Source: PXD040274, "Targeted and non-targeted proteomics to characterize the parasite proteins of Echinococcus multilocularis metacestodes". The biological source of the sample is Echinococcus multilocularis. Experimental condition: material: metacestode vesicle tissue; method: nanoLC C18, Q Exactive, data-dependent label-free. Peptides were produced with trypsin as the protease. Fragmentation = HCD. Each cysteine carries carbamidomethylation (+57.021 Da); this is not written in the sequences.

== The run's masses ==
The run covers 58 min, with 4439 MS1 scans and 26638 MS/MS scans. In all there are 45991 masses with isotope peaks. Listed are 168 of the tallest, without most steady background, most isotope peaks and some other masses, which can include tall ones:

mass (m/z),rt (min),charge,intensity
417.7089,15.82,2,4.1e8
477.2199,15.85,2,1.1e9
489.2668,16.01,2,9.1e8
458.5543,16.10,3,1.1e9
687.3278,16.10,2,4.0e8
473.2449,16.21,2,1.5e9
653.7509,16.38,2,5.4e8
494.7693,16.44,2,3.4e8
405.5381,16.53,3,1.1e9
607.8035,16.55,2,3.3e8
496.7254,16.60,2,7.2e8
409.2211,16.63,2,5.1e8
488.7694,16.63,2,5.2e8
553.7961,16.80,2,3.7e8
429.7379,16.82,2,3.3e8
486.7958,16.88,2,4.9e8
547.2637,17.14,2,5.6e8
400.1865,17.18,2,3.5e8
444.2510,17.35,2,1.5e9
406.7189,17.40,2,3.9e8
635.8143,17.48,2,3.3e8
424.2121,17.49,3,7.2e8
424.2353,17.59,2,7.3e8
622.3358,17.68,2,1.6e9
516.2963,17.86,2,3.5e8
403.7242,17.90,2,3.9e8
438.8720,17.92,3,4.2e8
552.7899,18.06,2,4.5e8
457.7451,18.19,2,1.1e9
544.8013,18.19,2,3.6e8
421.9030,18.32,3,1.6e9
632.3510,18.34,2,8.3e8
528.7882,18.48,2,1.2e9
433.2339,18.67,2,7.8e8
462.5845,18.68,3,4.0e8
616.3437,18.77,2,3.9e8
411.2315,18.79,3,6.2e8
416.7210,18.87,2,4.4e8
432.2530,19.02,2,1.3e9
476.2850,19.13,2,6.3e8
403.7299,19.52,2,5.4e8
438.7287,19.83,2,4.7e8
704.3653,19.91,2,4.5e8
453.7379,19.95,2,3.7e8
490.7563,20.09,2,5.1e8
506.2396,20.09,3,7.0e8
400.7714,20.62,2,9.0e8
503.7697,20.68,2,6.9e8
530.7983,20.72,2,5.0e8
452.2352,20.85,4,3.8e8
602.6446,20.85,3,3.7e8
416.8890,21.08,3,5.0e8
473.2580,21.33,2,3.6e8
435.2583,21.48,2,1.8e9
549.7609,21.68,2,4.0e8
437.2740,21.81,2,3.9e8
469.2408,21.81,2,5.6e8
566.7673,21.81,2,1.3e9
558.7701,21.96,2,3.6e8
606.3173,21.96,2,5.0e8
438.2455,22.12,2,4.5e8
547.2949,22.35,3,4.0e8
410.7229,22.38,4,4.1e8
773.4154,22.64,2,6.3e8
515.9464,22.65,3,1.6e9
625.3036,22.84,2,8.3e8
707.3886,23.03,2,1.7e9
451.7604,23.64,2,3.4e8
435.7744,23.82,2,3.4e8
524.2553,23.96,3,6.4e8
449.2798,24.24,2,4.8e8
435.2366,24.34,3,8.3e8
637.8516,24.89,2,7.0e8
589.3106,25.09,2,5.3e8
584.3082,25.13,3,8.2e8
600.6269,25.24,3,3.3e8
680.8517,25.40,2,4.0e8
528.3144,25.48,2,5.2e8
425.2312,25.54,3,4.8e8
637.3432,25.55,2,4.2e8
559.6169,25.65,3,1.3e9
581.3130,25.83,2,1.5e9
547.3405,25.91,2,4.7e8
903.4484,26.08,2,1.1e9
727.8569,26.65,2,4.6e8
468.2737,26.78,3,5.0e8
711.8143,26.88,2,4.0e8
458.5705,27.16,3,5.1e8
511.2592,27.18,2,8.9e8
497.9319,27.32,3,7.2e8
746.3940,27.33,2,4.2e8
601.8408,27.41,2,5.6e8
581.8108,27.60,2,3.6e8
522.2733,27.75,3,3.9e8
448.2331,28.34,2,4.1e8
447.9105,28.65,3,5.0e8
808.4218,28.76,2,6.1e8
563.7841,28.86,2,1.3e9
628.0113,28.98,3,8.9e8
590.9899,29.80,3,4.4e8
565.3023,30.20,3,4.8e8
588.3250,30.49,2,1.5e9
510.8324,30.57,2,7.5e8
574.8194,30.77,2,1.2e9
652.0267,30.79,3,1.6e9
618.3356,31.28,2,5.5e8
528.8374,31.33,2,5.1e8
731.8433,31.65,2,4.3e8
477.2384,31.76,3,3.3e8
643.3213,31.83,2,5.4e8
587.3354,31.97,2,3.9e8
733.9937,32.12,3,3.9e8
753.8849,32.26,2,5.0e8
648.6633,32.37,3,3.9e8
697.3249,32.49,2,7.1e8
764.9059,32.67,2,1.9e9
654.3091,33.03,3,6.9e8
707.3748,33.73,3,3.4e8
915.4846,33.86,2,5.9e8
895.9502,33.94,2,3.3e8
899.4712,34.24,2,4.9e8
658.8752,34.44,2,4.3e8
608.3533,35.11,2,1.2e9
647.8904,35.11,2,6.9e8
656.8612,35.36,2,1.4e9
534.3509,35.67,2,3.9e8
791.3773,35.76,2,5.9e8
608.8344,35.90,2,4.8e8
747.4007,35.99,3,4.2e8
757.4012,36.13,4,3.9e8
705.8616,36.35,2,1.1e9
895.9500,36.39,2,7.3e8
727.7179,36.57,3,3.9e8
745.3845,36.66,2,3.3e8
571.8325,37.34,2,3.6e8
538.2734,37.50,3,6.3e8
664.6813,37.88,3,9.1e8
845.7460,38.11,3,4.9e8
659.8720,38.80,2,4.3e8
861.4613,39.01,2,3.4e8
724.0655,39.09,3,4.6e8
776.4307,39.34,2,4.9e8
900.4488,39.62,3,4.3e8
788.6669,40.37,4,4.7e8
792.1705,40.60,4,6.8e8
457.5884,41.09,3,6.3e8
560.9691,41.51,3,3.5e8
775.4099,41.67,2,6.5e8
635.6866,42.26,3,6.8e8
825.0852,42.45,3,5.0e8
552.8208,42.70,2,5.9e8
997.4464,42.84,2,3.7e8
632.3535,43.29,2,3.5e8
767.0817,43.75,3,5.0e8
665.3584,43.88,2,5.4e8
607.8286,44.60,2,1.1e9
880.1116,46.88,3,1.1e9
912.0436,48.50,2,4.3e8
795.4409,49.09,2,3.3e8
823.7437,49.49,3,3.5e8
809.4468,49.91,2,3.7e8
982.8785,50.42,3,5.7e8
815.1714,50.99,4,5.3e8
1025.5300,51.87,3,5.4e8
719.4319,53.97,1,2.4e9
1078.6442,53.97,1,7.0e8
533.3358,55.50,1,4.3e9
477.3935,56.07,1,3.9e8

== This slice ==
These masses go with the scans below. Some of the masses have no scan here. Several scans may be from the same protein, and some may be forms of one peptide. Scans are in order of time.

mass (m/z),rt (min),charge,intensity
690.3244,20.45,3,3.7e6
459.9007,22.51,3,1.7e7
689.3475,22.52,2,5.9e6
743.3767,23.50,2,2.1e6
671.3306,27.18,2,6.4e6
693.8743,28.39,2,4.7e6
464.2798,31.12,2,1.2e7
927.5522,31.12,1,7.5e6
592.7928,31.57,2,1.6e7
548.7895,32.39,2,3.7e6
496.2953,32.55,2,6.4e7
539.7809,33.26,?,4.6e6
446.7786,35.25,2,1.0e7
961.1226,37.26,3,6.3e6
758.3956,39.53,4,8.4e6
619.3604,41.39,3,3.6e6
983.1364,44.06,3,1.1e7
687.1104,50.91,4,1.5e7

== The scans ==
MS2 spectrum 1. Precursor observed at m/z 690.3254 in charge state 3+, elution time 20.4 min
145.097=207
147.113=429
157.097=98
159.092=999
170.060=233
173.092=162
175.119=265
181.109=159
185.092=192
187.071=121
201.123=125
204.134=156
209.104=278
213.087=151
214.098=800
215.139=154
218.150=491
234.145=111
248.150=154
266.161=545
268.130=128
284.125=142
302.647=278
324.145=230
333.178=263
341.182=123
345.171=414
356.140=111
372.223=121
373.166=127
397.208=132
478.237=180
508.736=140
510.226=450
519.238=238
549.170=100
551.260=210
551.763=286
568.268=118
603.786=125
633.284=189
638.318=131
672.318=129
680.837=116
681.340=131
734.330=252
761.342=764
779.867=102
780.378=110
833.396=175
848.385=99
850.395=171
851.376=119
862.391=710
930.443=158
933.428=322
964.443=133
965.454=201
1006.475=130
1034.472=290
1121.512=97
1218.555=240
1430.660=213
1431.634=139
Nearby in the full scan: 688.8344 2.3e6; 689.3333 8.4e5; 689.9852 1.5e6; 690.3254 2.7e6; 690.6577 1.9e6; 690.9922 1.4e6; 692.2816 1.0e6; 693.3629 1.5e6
Sequence: WWHKPDPSTATAGNGEDAK as its M+1 isotope (prob. 99%)
Source protein: WD40 repeat and fyve domain containing protein (EmuJ_000727500, A0A068Y5A3)
Assignments: 147.113 [y1], 218.150 [y2], 333.178 [y3], 519.238 [y5], 633.284 [y6], 761.342 [y8], 862.391 [y9], 933.428 [y10], 1121.512 [y12], 1218.555 [y13], 1430.660 [y15], 779.867 [y16(2+)], 848.385 [y17(2+)], 373.166 [b2], 510.226 [b3], 638.318 [b4], 850.395 [b6], 1034.472 [b8], 568.268 [b9(2+)], 603.786 [b10(2+)], 201.123 [y2-NH3], 930.443 [b7-NH3], 508.736 [b8-H2O(2+)], 680.837 [b12-H2O(2+)], 345.171 [a2], 145.097 [int. TA-CO], 157.097 [int. PS-CO], 173.092 [int. TA], 185.092 [int. PS], 187.071 [int. GE], 213.087 [int. PD], 266.161 [int. HK], 324.145 [int. WH], 341.182 [int. KPD], 159.092 [imm. W], 681.340 [b12-H2O(2+) M+1]

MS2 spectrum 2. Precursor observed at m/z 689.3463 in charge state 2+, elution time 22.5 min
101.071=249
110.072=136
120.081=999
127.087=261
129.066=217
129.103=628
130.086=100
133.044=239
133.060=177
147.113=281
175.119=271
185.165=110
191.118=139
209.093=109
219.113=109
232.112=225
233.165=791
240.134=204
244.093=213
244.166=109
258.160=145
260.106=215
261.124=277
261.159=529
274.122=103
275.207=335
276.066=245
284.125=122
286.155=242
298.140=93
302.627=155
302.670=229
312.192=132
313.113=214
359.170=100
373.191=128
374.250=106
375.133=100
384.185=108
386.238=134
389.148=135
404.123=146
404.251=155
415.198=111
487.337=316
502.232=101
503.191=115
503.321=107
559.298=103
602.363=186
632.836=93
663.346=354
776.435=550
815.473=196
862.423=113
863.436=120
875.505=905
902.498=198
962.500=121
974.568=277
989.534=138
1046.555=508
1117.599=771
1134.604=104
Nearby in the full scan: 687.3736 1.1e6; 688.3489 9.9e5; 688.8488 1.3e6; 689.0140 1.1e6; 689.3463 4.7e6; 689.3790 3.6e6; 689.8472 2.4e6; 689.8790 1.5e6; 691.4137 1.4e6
Sequence: GADCVVLCVEKK (prob. 99%)
Source protein: Proteasome subunit alpha type (EmuJ_000682300, A0A068Y446)
Assignments: 147.113 [y1], 275.207 [y2], 404.251 [y3], 503.321 [y4], 663.346 [y5], 776.435 [y6], 875.505 [y7], 974.568 [y8], 1134.604 [y9], 129.066 [b2], 244.093 [b3], 404.123 [b4], 503.191 [b5], 129.103 [y1-H2O], 130.086 [y1-NH3], 386.238 [y3-H2O], 101.071 [a2], 373.191 [int. VLC], 375.133 [int. DCV], 389.148 [int. CVE], 502.232 [int. LCVE], 133.044 [imm. C(cam)]

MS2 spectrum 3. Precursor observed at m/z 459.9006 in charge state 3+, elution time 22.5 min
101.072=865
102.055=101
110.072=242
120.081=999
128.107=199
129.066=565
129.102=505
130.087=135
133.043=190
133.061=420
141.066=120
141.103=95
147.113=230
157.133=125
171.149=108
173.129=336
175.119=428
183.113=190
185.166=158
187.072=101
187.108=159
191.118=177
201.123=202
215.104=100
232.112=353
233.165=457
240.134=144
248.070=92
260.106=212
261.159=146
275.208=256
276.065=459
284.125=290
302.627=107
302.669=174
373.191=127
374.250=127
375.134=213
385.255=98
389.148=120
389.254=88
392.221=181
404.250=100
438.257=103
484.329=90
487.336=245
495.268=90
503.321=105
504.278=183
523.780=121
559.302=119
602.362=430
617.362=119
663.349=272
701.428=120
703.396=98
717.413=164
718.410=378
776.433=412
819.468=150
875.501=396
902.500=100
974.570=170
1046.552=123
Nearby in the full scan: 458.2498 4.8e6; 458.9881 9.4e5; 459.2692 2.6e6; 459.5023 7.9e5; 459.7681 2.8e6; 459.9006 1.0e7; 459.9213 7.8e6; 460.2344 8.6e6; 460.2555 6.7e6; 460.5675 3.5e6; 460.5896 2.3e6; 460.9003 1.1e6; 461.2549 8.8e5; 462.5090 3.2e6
Same neutral mass as scan 2, in a different charge state and at about the same time. Recurring here: scan 2's y1, y2, y3, y4, y5, y6, y7 and y8.
Sequence: GADCVVLCVEKK (prob. 99%)
Source protein: Proteasome subunit alpha type (EmuJ_000682300, A0A068Y446)
Assignments: 147.113 [y1], 275.208 [y2], 404.250 [y3], 503.321 [y4], 663.349 [y5], 776.433 [y6], 875.501 [y7], 438.257 [y7(2+)], 974.570 [y8], 129.066 [b2], 129.102 [y1-H2O], 130.087 [y1-NH3], 101.072 [a2], 373.191 [int. VLC], 375.134 [int. DCV], 389.148 [int. CVE], 102.055 [imm. E], 133.043 [imm. C(cam)]
Looks chimeric with: IFAGSSNVDLAKR [z=3] - 175.119 [y1], 261.159 [b2], 374.250 [y3], 487.336 [y4], 602.362 [y5], 701.428 [y6], 902.500 [y8], 1046.552 [y10]

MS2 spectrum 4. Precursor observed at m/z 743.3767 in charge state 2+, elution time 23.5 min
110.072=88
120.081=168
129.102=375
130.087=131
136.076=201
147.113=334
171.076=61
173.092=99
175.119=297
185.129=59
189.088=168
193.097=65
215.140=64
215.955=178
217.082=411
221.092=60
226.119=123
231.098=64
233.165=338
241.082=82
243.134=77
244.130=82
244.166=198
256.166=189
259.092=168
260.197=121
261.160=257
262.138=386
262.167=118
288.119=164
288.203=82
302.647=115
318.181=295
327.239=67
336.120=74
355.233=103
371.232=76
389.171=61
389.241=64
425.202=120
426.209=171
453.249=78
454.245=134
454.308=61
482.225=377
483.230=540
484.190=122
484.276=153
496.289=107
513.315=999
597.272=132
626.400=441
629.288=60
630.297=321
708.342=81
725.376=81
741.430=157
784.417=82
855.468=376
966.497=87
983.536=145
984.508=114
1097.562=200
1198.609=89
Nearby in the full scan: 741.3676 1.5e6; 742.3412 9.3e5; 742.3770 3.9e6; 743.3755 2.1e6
Sequence: SEATNQNDLPQIR (prob. 90%)
Source protein: RNA polymerase II-associated protein 3 (EmuJ_000796400, A0A068YDT8)
Assignments: 175.119 [y1], 288.203 [y2], 513.315 [y4], 626.400 [y5], 741.430 [y6], 855.468 [y7], 983.536 [y8], 1097.562 [y9], 1198.609 [y10], 217.082 [b2], 288.119 [b3], 389.171 [b4], 496.289 [y4-NH3], 966.497 [y8-NH3], 189.088 [a2]

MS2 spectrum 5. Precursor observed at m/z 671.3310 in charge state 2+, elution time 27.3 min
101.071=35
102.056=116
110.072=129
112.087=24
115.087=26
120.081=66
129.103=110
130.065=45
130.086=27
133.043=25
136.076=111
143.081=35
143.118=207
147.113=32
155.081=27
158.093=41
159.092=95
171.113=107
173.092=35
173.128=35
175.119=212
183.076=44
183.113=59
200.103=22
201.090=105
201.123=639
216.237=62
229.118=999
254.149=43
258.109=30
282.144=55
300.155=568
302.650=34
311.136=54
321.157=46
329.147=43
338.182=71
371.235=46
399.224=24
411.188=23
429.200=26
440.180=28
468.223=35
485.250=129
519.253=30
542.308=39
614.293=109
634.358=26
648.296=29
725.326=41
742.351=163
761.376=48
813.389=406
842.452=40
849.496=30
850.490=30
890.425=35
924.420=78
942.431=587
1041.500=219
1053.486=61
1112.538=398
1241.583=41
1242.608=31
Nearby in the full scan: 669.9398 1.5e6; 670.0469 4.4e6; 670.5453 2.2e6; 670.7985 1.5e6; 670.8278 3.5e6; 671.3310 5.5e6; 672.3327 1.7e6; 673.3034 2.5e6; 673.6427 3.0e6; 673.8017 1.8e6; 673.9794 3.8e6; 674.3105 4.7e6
Sequence: VEAVEAQEFYR as its M+1 isotope (prob. 90%)
Source protein: Beta centractin (EmuJ_000994000, A0A068YIV9)
Assignments: 175.119 [y1], 338.182 [y2], 485.250 [y3], 614.293 [y4], 742.351 [y5], 813.389 [y6], 942.431 [y7], 1041.500 [y8], 1112.538 [y9], 1241.583 [y10], 229.118 [b2], 300.155 [b3], 399.224 [b4], 158.093 [y1-NH3], 321.157 [y2-NH3], 468.223 [y3-NH3], 725.326 [y5-NH3], 924.420 [y7-H2O], 282.144 [b3-H2O], 201.123 [a2], 143.118 [int. AV-CO], 171.113 [int. AV], 200.103 [int. AQ], 258.109 [int. QE], 311.136 [int. EAQ-H2O], 329.147 [int. EAQ], 429.200 [int. EAVE], 440.180 [int. EFY], 101.071 [imm. Q], 102.056 [imm. E], 112.087 [imm. R-NH3], 120.081 [imm. F], 136.076 [imm. Y]

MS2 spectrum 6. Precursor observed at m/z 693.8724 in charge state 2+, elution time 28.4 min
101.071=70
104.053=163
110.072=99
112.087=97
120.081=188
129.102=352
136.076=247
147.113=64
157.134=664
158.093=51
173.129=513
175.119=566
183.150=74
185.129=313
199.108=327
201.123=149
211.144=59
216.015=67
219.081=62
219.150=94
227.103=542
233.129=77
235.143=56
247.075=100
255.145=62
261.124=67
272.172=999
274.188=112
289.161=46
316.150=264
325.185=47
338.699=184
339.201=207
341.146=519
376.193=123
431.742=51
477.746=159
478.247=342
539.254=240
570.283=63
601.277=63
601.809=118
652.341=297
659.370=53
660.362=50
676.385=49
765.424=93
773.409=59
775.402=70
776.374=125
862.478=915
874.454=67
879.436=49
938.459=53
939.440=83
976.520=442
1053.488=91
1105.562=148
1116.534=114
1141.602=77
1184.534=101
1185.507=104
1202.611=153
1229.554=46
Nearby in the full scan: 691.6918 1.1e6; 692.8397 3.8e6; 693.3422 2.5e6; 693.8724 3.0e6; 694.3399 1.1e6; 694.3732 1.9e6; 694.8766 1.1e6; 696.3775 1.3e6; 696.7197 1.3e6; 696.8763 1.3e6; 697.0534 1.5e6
Sequence: LAPENPILYSNR (prob. 99%)
Source protein: RNA polymerase II-associated protein 3 (EmuJ_000796400, A0A068YDT8)
Assignments: 175.119 [y1], 289.161 [y2], 376.193 [y3], 539.254 [y4], 652.341 [y5], 765.424 [y6], 862.478 [y7], 431.742 [y7(2+)], 976.520 [y8], 1105.562 [y9], 1202.611 [y10], 601.809 [y10(2+)], 185.129 [b2], 158.093 [y1-NH3], 157.134 [a2], 325.185 [int. NPI], 341.146 [int. PEN], 112.087 [imm. R-NH3], 136.076 [imm. Y]

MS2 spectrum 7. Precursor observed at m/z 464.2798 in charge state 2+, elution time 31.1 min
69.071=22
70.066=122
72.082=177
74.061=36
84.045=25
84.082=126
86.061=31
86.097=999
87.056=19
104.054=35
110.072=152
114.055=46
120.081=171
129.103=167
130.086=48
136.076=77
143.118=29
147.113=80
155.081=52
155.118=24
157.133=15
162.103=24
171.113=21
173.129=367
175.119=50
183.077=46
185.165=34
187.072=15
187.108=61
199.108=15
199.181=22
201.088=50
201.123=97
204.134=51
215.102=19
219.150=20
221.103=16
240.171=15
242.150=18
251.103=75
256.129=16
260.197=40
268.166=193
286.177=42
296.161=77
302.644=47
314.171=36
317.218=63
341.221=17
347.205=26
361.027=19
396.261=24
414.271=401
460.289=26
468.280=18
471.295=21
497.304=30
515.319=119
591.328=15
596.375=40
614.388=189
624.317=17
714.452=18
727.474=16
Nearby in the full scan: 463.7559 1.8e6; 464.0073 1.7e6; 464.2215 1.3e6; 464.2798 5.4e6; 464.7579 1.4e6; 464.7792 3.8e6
Sequence: [Acetyl]-ASIVTPGLK (prob. 99%)
Source protein: WD40 repeat and fyve domain containing protein (EmuJ_000727500, A0A068Y5A3)
Assignments: 147.113 [y1], 260.197 [y2], 317.218 [y3], 414.271 [y4], 515.319 [y5], 614.388 [y6], 727.474 [y7], 114.055 [b1], 201.088 [b2], 314.171 [b3], 129.103 [y1-H2O], 130.086 [y1-NH3], 396.261 [y4-H2O], 497.304 [y5-H2O], 596.375 [y6-H2O], 183.077 [b2-H2O], 296.161 [b3-H2O], 86.061 [a1], 286.177 [a3], 143.118 [int. GL-CO], 155.081 [int. PG], 171.113 [int. GL], 173.129 [int. SI-CO], 199.108 [int. TP], 201.123 [int. SI], 256.129 [int. TPG], 268.166 [int. PGL], 70.066 [imm. P], 72.082 [imm. V], 74.061 [imm. T], 84.082 [imm. K-NH3], 86.097 [imm. L/I]

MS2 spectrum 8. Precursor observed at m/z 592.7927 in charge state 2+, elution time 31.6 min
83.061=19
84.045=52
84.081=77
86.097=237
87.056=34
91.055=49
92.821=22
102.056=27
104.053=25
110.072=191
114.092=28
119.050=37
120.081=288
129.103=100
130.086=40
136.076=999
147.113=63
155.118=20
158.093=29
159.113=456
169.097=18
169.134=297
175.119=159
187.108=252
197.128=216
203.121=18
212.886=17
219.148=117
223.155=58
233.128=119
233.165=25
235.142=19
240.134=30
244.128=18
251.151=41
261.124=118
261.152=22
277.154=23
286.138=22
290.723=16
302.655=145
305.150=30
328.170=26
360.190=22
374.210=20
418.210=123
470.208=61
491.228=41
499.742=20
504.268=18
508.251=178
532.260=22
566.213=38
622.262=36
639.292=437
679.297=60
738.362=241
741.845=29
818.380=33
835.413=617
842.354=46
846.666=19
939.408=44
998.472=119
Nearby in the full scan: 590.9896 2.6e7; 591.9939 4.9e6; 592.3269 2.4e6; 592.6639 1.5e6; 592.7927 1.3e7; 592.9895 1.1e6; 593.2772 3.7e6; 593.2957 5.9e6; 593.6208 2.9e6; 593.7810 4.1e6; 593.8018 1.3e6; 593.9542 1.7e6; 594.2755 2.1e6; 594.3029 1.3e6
Sequence: SVYPVMGFER (prob. 99%)
Source protein: WD40 repeat and fyve domain containing protein (EmuJ_000727500, A0A068Y5A3)
Assignments: 175.119 [y1], 508.251 [y4], 639.292 [y5], 738.362 [y6], 835.413 [y7], 418.210 [y7(2+)], 998.472 [y8], 499.742 [y8(2+)], 187.108 [b2], 158.093 [y1-NH3], 491.228 [y4-NH3], 622.262 [y5-NH3], 818.380 [y7-NH3], 169.097 [b2-H2O], 159.113 [a2], 169.134 [int. PV-CO], 197.128 [int. PV], 233.128 [int. YP-CO], 261.124 [int. YP], 328.170 [int. PVM], 360.190 [int. VYP], 532.260 [int. PVMGF], 84.045 [imm. E-H2O], 102.056 [imm. E], 104.053 [imm. M], 120.081 [imm. F], 136.076 [imm. Y]

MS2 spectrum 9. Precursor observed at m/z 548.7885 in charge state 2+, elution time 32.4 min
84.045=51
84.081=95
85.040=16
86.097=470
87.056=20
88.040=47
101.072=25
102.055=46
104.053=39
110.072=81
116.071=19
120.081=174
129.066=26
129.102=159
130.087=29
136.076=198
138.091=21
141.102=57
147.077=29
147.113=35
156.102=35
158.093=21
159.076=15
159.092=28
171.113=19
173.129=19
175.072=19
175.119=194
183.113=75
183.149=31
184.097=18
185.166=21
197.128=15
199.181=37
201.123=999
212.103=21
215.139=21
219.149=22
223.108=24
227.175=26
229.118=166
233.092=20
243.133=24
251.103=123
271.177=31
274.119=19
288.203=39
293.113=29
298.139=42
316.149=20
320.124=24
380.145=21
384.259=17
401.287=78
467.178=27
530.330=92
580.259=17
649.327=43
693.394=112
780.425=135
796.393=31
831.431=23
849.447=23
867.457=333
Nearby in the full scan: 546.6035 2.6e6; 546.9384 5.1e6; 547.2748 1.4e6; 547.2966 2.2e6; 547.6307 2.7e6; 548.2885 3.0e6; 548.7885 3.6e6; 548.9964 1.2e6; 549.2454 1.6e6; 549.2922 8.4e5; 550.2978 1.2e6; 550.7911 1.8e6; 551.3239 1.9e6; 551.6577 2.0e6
Sequence: DLSSYELIR as its M+1 isotope (prob. 99%)
Source protein: WD40 repeat and fyve domain containing protein (EmuJ_000727500, A0A068Y5A3)
Assignments: 175.119 [y1], 288.203 [y2], 401.287 [y3], 530.330 [y4], 693.394 [y5], 780.425 [y6], 867.457 [y7], 229.118 [b2], 316.149 [b3], 158.093 [y1-NH3], 271.177 [y2-NH3], 384.259 [y3-NH3], 849.447 [y7-H2O], 298.139 [b3-H2O], 88.040 [a1], 201.123 [a2], 147.077 [int. SS-CO], 175.072 [int. SS], 199.181 [int. LI-CO], 215.139 [int. EL-CO], 223.108 [int. SY-CO], 227.175 [int. LI], 233.092 [int. SY-H2O], 243.133 [int. EL], 251.103 [int. SY], 293.113 [int. YE], 380.145 [int. SYE], 467.178 [int. SSYE], 84.045 [imm. E-H2O], 86.097 [imm. L/I], 102.055 [imm. E], 136.076 [imm. Y]

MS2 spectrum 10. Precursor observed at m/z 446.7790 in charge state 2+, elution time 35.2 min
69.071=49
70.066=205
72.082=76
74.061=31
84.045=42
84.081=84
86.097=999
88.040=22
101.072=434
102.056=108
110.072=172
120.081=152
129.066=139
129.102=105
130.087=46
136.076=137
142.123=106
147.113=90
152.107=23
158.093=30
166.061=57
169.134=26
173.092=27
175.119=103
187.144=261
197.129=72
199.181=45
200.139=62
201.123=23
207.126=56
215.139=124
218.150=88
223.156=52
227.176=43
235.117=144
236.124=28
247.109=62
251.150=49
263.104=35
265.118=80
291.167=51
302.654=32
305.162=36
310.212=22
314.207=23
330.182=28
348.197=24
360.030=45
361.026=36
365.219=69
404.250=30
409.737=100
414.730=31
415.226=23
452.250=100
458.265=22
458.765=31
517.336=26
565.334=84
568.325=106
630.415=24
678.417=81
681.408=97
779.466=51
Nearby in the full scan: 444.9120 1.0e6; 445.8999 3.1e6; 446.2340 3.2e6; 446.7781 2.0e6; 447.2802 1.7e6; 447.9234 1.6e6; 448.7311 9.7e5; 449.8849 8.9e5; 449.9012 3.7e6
Sequence: ITLLSFAK (prob. 99%)
Source protein: WD40 repeat and fyve domain containing protein (EmuJ_000727500, A0A068Y5A3)
Assignments: 147.113 [y1], 218.150 [y2], 365.219 [y3], 452.250 [y4], 565.334 [y5], 678.417 [y6], 779.466 [y7], 215.139 [b2], 129.102 [y1-H2O], 130.087 [y1-NH3], 200.139 [y2-H2O], 201.123 [y2-NH3], 197.129 [b2-H2O], 310.212 [b3-H2O], 187.144 [a2], 199.181 [int. LL-CO], 227.176 [int. LL], 314.207 [int. LLS], 74.061 [imm. T], 84.081 [imm. K-NH3], 86.097 [imm. L/I], 120.081 [imm. F]

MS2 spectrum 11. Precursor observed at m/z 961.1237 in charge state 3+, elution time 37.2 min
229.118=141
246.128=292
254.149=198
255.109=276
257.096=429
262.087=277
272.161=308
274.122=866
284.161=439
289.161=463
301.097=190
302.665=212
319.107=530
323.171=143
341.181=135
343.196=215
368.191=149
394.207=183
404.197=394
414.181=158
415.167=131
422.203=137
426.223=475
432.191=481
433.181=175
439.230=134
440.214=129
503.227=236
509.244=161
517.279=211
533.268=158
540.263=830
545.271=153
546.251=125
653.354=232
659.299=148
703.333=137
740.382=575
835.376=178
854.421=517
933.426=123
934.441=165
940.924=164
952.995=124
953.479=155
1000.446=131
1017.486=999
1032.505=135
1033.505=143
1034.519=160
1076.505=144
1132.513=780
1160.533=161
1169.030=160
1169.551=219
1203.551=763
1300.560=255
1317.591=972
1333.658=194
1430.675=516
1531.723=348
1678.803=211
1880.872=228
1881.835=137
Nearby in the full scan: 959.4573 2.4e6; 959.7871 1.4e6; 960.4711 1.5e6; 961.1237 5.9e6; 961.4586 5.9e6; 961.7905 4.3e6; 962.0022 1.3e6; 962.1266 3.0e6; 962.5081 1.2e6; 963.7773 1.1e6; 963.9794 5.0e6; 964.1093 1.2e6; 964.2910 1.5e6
Sequence: ICTGLANGTISDFTLNADYNSINHNR (prob. 99%)
Source protein: WD40 repeat and fyve domain containing protein (EmuJ_000727500, A0A068Y5A3)
Assignments: 289.161 [y2], 426.223 [y3], 540.263 [y4], 653.354 [y5], 740.382 [y6], 854.421 [y7], 1017.486 [y8], 509.244 [y8(2+)], 1132.513 [y9], 1317.591 [y11], 659.299 [y11(2+)], 1430.675 [y12], 1531.723 [y13], 1880.872 [y16], 940.924 [y16(2+)], 1076.505 [y19(2+)], 1169.030 [y21(2+)], 274.122 [b2], 432.191 [b4], 545.271 [b5], 1203.551 [b12], 1678.803 [b16], 1000.446 [y8-NH3], 1300.560 [y11-NH3], 1160.533 [y21-NH3(2+)], 414.181 [b4-H2O], 246.128 [a2], 404.197 [a4], 517.279 [a5], 254.149 [int. TGL-H2O], 262.087 [int. CT], 272.161 [int. TGL], 301.097 [int. CTG-H2O], 319.107 [int. CTG], 343.196 [int. TGLA]

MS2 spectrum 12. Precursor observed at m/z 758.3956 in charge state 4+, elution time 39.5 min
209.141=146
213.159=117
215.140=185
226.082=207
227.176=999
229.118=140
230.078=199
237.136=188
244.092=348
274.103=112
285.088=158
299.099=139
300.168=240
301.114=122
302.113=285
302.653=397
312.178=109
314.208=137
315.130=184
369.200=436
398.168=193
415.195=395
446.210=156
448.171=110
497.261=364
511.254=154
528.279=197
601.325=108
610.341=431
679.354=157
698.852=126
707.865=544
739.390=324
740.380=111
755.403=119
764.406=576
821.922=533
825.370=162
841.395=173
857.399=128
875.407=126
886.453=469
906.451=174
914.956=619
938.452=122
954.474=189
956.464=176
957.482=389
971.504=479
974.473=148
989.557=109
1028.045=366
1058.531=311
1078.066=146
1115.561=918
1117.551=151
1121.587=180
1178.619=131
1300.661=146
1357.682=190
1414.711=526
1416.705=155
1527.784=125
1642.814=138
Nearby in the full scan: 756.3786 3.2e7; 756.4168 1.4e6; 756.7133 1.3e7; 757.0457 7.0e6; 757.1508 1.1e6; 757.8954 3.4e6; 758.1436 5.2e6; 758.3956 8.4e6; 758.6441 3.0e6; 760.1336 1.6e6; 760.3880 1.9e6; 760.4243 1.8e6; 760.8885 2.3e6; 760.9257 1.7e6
Sequence: LISSSADNSVILWDIGGGKGTAFELQGHR as its M+2 isotope (prob. 99%)
Source protein: WD40 repeat and fyve domain containing protein (EmuJ_000727500, A0A068Y5A3)
Assignments: 312.178 [y2], 369.200 [y3], 497.261 [y4], 610.341 [y5], 739.390 [y6], 886.453 [y7], 957.482 [y8], 1058.531 [y9], 1115.561 [y10], 1300.661 [y12], 1357.682 [y13], 679.354 [y13(2+)], 1414.711 [y14], 707.865 [y14(2+)], 1527.784 [y15], 764.406 [y15(2+)], 1642.814 [y16], 821.922 [y16(2+)], 914.956 [y17(2+)], 971.504 [y18(2+)], 1028.045 [y19(2+)], 227.176 [b2], 314.208 [b3], 875.407 [b9], 974.473 [b10], 698.852 [y14-H2O(2+)], 755.403 [y15-H2O(2+)], 906.451 [y17-NH3(2+)], 857.399 [b9-H2O], 956.464 [b10-H2O], 213.159 [int. VI], 229.118 [int. DI], 230.078 [int. DN], 274.103 [int. SAD], 300.168 [int. GGGK], 301.114 [int. ADN], 302.113 [int. WD], 415.195 [int. LWD], 528.279 [int. ILWD]

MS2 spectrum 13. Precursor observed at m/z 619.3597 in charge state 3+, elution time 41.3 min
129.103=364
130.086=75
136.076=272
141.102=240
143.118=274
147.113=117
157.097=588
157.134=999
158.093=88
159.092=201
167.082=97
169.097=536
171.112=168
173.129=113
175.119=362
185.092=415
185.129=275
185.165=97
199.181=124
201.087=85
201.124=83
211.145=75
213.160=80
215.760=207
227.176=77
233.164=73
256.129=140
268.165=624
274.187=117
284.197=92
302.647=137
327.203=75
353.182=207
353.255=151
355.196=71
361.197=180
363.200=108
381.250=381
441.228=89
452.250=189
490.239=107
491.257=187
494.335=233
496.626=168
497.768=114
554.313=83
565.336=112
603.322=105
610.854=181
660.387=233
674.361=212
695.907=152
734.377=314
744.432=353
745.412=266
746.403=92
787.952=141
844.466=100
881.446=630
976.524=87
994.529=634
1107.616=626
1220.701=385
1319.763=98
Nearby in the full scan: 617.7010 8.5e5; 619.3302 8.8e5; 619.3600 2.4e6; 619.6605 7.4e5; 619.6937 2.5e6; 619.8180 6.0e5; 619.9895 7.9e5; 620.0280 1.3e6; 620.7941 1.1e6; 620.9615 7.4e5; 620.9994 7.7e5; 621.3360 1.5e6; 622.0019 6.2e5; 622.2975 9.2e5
Sequence: ALPSPAVIILFDKQTSR (prob. 99%)
Source protein: WD40 repeat and fyve domain containing protein (EmuJ_000727500, A0A068Y5A3)
Assignments: 175.119 [y1], 363.200 [y3], 491.257 [y4], 734.377 [y6], 881.446 [y7], 441.228 [y7(2+)], 994.529 [y8], 497.768 [y8(2+)], 1107.616 [y9], 554.313 [y9(2+)], 1220.701 [y10], 610.854 [y10(2+)], 1319.763 [y11], 660.387 [y11(2+)], 695.907 [y12(2+)], 744.432 [y13(2+)], 787.952 [y14(2+)], 185.129 [b2], 158.093 [y1-NH3], 976.524 [y8-H2O], 157.134 [a2], 141.102 [int. PA-CO], 143.118 [int. AV-CO], 157.097 [int. PS-CO], 167.082 [int. PS-H2O], 169.097 [int. PA], 171.112 [int. AV], 185.092 [int. PS], 185.165 [int. VI-CO], 199.181 [int. II-CO], 211.145 [int. LP], 213.160 [int. VI], 227.176 [int. II], 256.129 [int. SPA], 268.165 [int. PAV], 284.197 [int. AVI], 353.182 [int. PSPA], 355.196 [int. SPAV], 381.250 [int. PAVI], 452.250 [int. PSPAV], 494.335 [int. PAVII], 565.336 [int. PSPAVI]

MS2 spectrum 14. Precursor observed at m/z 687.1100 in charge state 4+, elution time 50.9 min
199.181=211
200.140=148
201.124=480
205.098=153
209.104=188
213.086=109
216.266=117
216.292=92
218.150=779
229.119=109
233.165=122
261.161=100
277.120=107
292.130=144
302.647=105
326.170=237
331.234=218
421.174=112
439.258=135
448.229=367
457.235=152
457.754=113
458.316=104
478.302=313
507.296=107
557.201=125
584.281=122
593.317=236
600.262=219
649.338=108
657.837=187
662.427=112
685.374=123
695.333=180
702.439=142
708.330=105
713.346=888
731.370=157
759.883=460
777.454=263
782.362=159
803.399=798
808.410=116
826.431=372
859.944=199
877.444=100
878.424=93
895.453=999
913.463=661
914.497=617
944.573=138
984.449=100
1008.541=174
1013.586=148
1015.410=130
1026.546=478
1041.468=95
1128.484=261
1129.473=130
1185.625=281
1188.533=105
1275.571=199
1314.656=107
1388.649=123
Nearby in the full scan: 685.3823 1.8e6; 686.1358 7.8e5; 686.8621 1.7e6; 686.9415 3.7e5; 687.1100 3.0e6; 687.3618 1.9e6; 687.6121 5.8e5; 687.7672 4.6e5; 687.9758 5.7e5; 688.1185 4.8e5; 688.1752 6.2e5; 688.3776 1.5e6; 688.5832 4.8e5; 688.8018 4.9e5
Sequence: DGSKPDLISIISGFEGDVHDAIFIAK as its M+1 isotope (prob. 99%)
Source protein: WD40 repeat and fyve domain containing protein (EmuJ_000727500, A0A068Y5A3)
Assignments: 218.150 [y2], 331.234 [y3], 478.302 [y4], 662.427 [y6], 777.454 [y7], 457.754 [y8(2+)], 1013.586 [y9], 507.296 [y9(2+)], 1185.625 [y11], 593.317 [y11(2+)], 657.837 [y12(2+)], 731.370 [y13(2+)], 759.883 [y14(2+)], 803.399 [y15(2+)], 859.944 [y16(2+)], 600.262 [b6], 713.346 [b7], 826.431 [b8], 913.463 [b9], 457.235 [b9(2+)], 1026.546 [b10], 200.140 [y2-H2O], 201.124 [y2-NH3], 695.333 [b7-H2O], 895.453 [b9-H2O], 448.229 [b9-H2O(2+)], 1008.541 [b10-H2O], 205.098 [int. GF], 213.086 [int. PD], 229.119 [int. DL], 233.165 [int. IF-CO], 261.161 [int. IF], 277.120 [int. FE], 292.130 [int. SGF], 326.170 [int. PDL], 421.174 [int. SGFE], 439.258 [int. PDLI]

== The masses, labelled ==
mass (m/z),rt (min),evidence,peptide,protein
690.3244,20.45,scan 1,WWHKPDPSTATAGNGEDAK as its M+1 isotope,WD40 repeat and fyve domain containing protein (A0A068Y5A3)
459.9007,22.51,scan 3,GADCVVLCVEKK,Proteasome subunit alpha type (A0A068Y446)
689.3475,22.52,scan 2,GADCVVLCVEKK,Proteasome subunit alpha type (A0A068Y446)
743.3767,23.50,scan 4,SEATNQNDLPQIR,RNA polymerase II-associated protein 3 (A0A068YDT8)
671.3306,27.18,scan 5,VEAVEAQEFYR as its M+1 isotope,Beta centractin (A0A068YIV9)
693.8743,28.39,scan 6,LAPENPILYSNR,RNA polymerase II-associated protein 3 (A0A068YDT8)
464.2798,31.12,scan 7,[Acetyl]-ASIVTPGLK,WD40 repeat and fyve domain containing protein (A0A068Y5A3)
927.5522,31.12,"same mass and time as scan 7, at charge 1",[Acetyl]-ASIVTPGLK,WD40 repeat and fyve domain containing protein (A0A068Y5A3)
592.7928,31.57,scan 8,SVYPVMGFER,WD40 repeat and fyve domain containing protein (A0A068Y5A3)
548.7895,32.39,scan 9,DLSSYELIR as its M+1 isotope,WD40 repeat and fyve domain containing protein (A0A068Y5A3)
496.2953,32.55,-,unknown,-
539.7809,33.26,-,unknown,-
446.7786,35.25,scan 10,ITLLSFAK,WD40 repeat and fyve domain containing protein (A0A068Y5A3)
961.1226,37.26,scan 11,ICTGLANGTISDFTLNADYNSINHNR,WD40 repeat and fyve domain containing protein (A0A068Y5A3)
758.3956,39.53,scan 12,LISSSADNSVILWDIGGGKGTAFELQGHR as its M+2 isotope,WD40 repeat and fyve domain containing protein (A0A068Y5A3)
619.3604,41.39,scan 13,ALPSPAVIILFDKQTSR,WD40 repeat and fyve domain containing protein (A0A068Y5A3)
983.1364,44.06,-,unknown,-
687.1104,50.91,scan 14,DGSKPDLISIISGFEGDVHDAIFIAK as its M+1 isotope,WD40 repeat and fyve domain containing protein (A0A068Y5A3)

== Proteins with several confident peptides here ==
- Scans 1, 7, 8, 9, 10, 11, 12, 13 and 14: 9 peptides of WD40 repeat and fyve domain containing protein (EmuJ_000727500, A0A068Y5A3). These scans cover residues 2-36, 67-109, 180-187, 190-198, 219-247, 255-273 and 367-376 of its 436 residues.
- Scans 4 and 6: 2 peptides of RNA polymerase II-associated protein 3 (EmuJ_000796400, A0A068YDT8). These scans cover residues 35-47 and 149-160 of its 436 residues.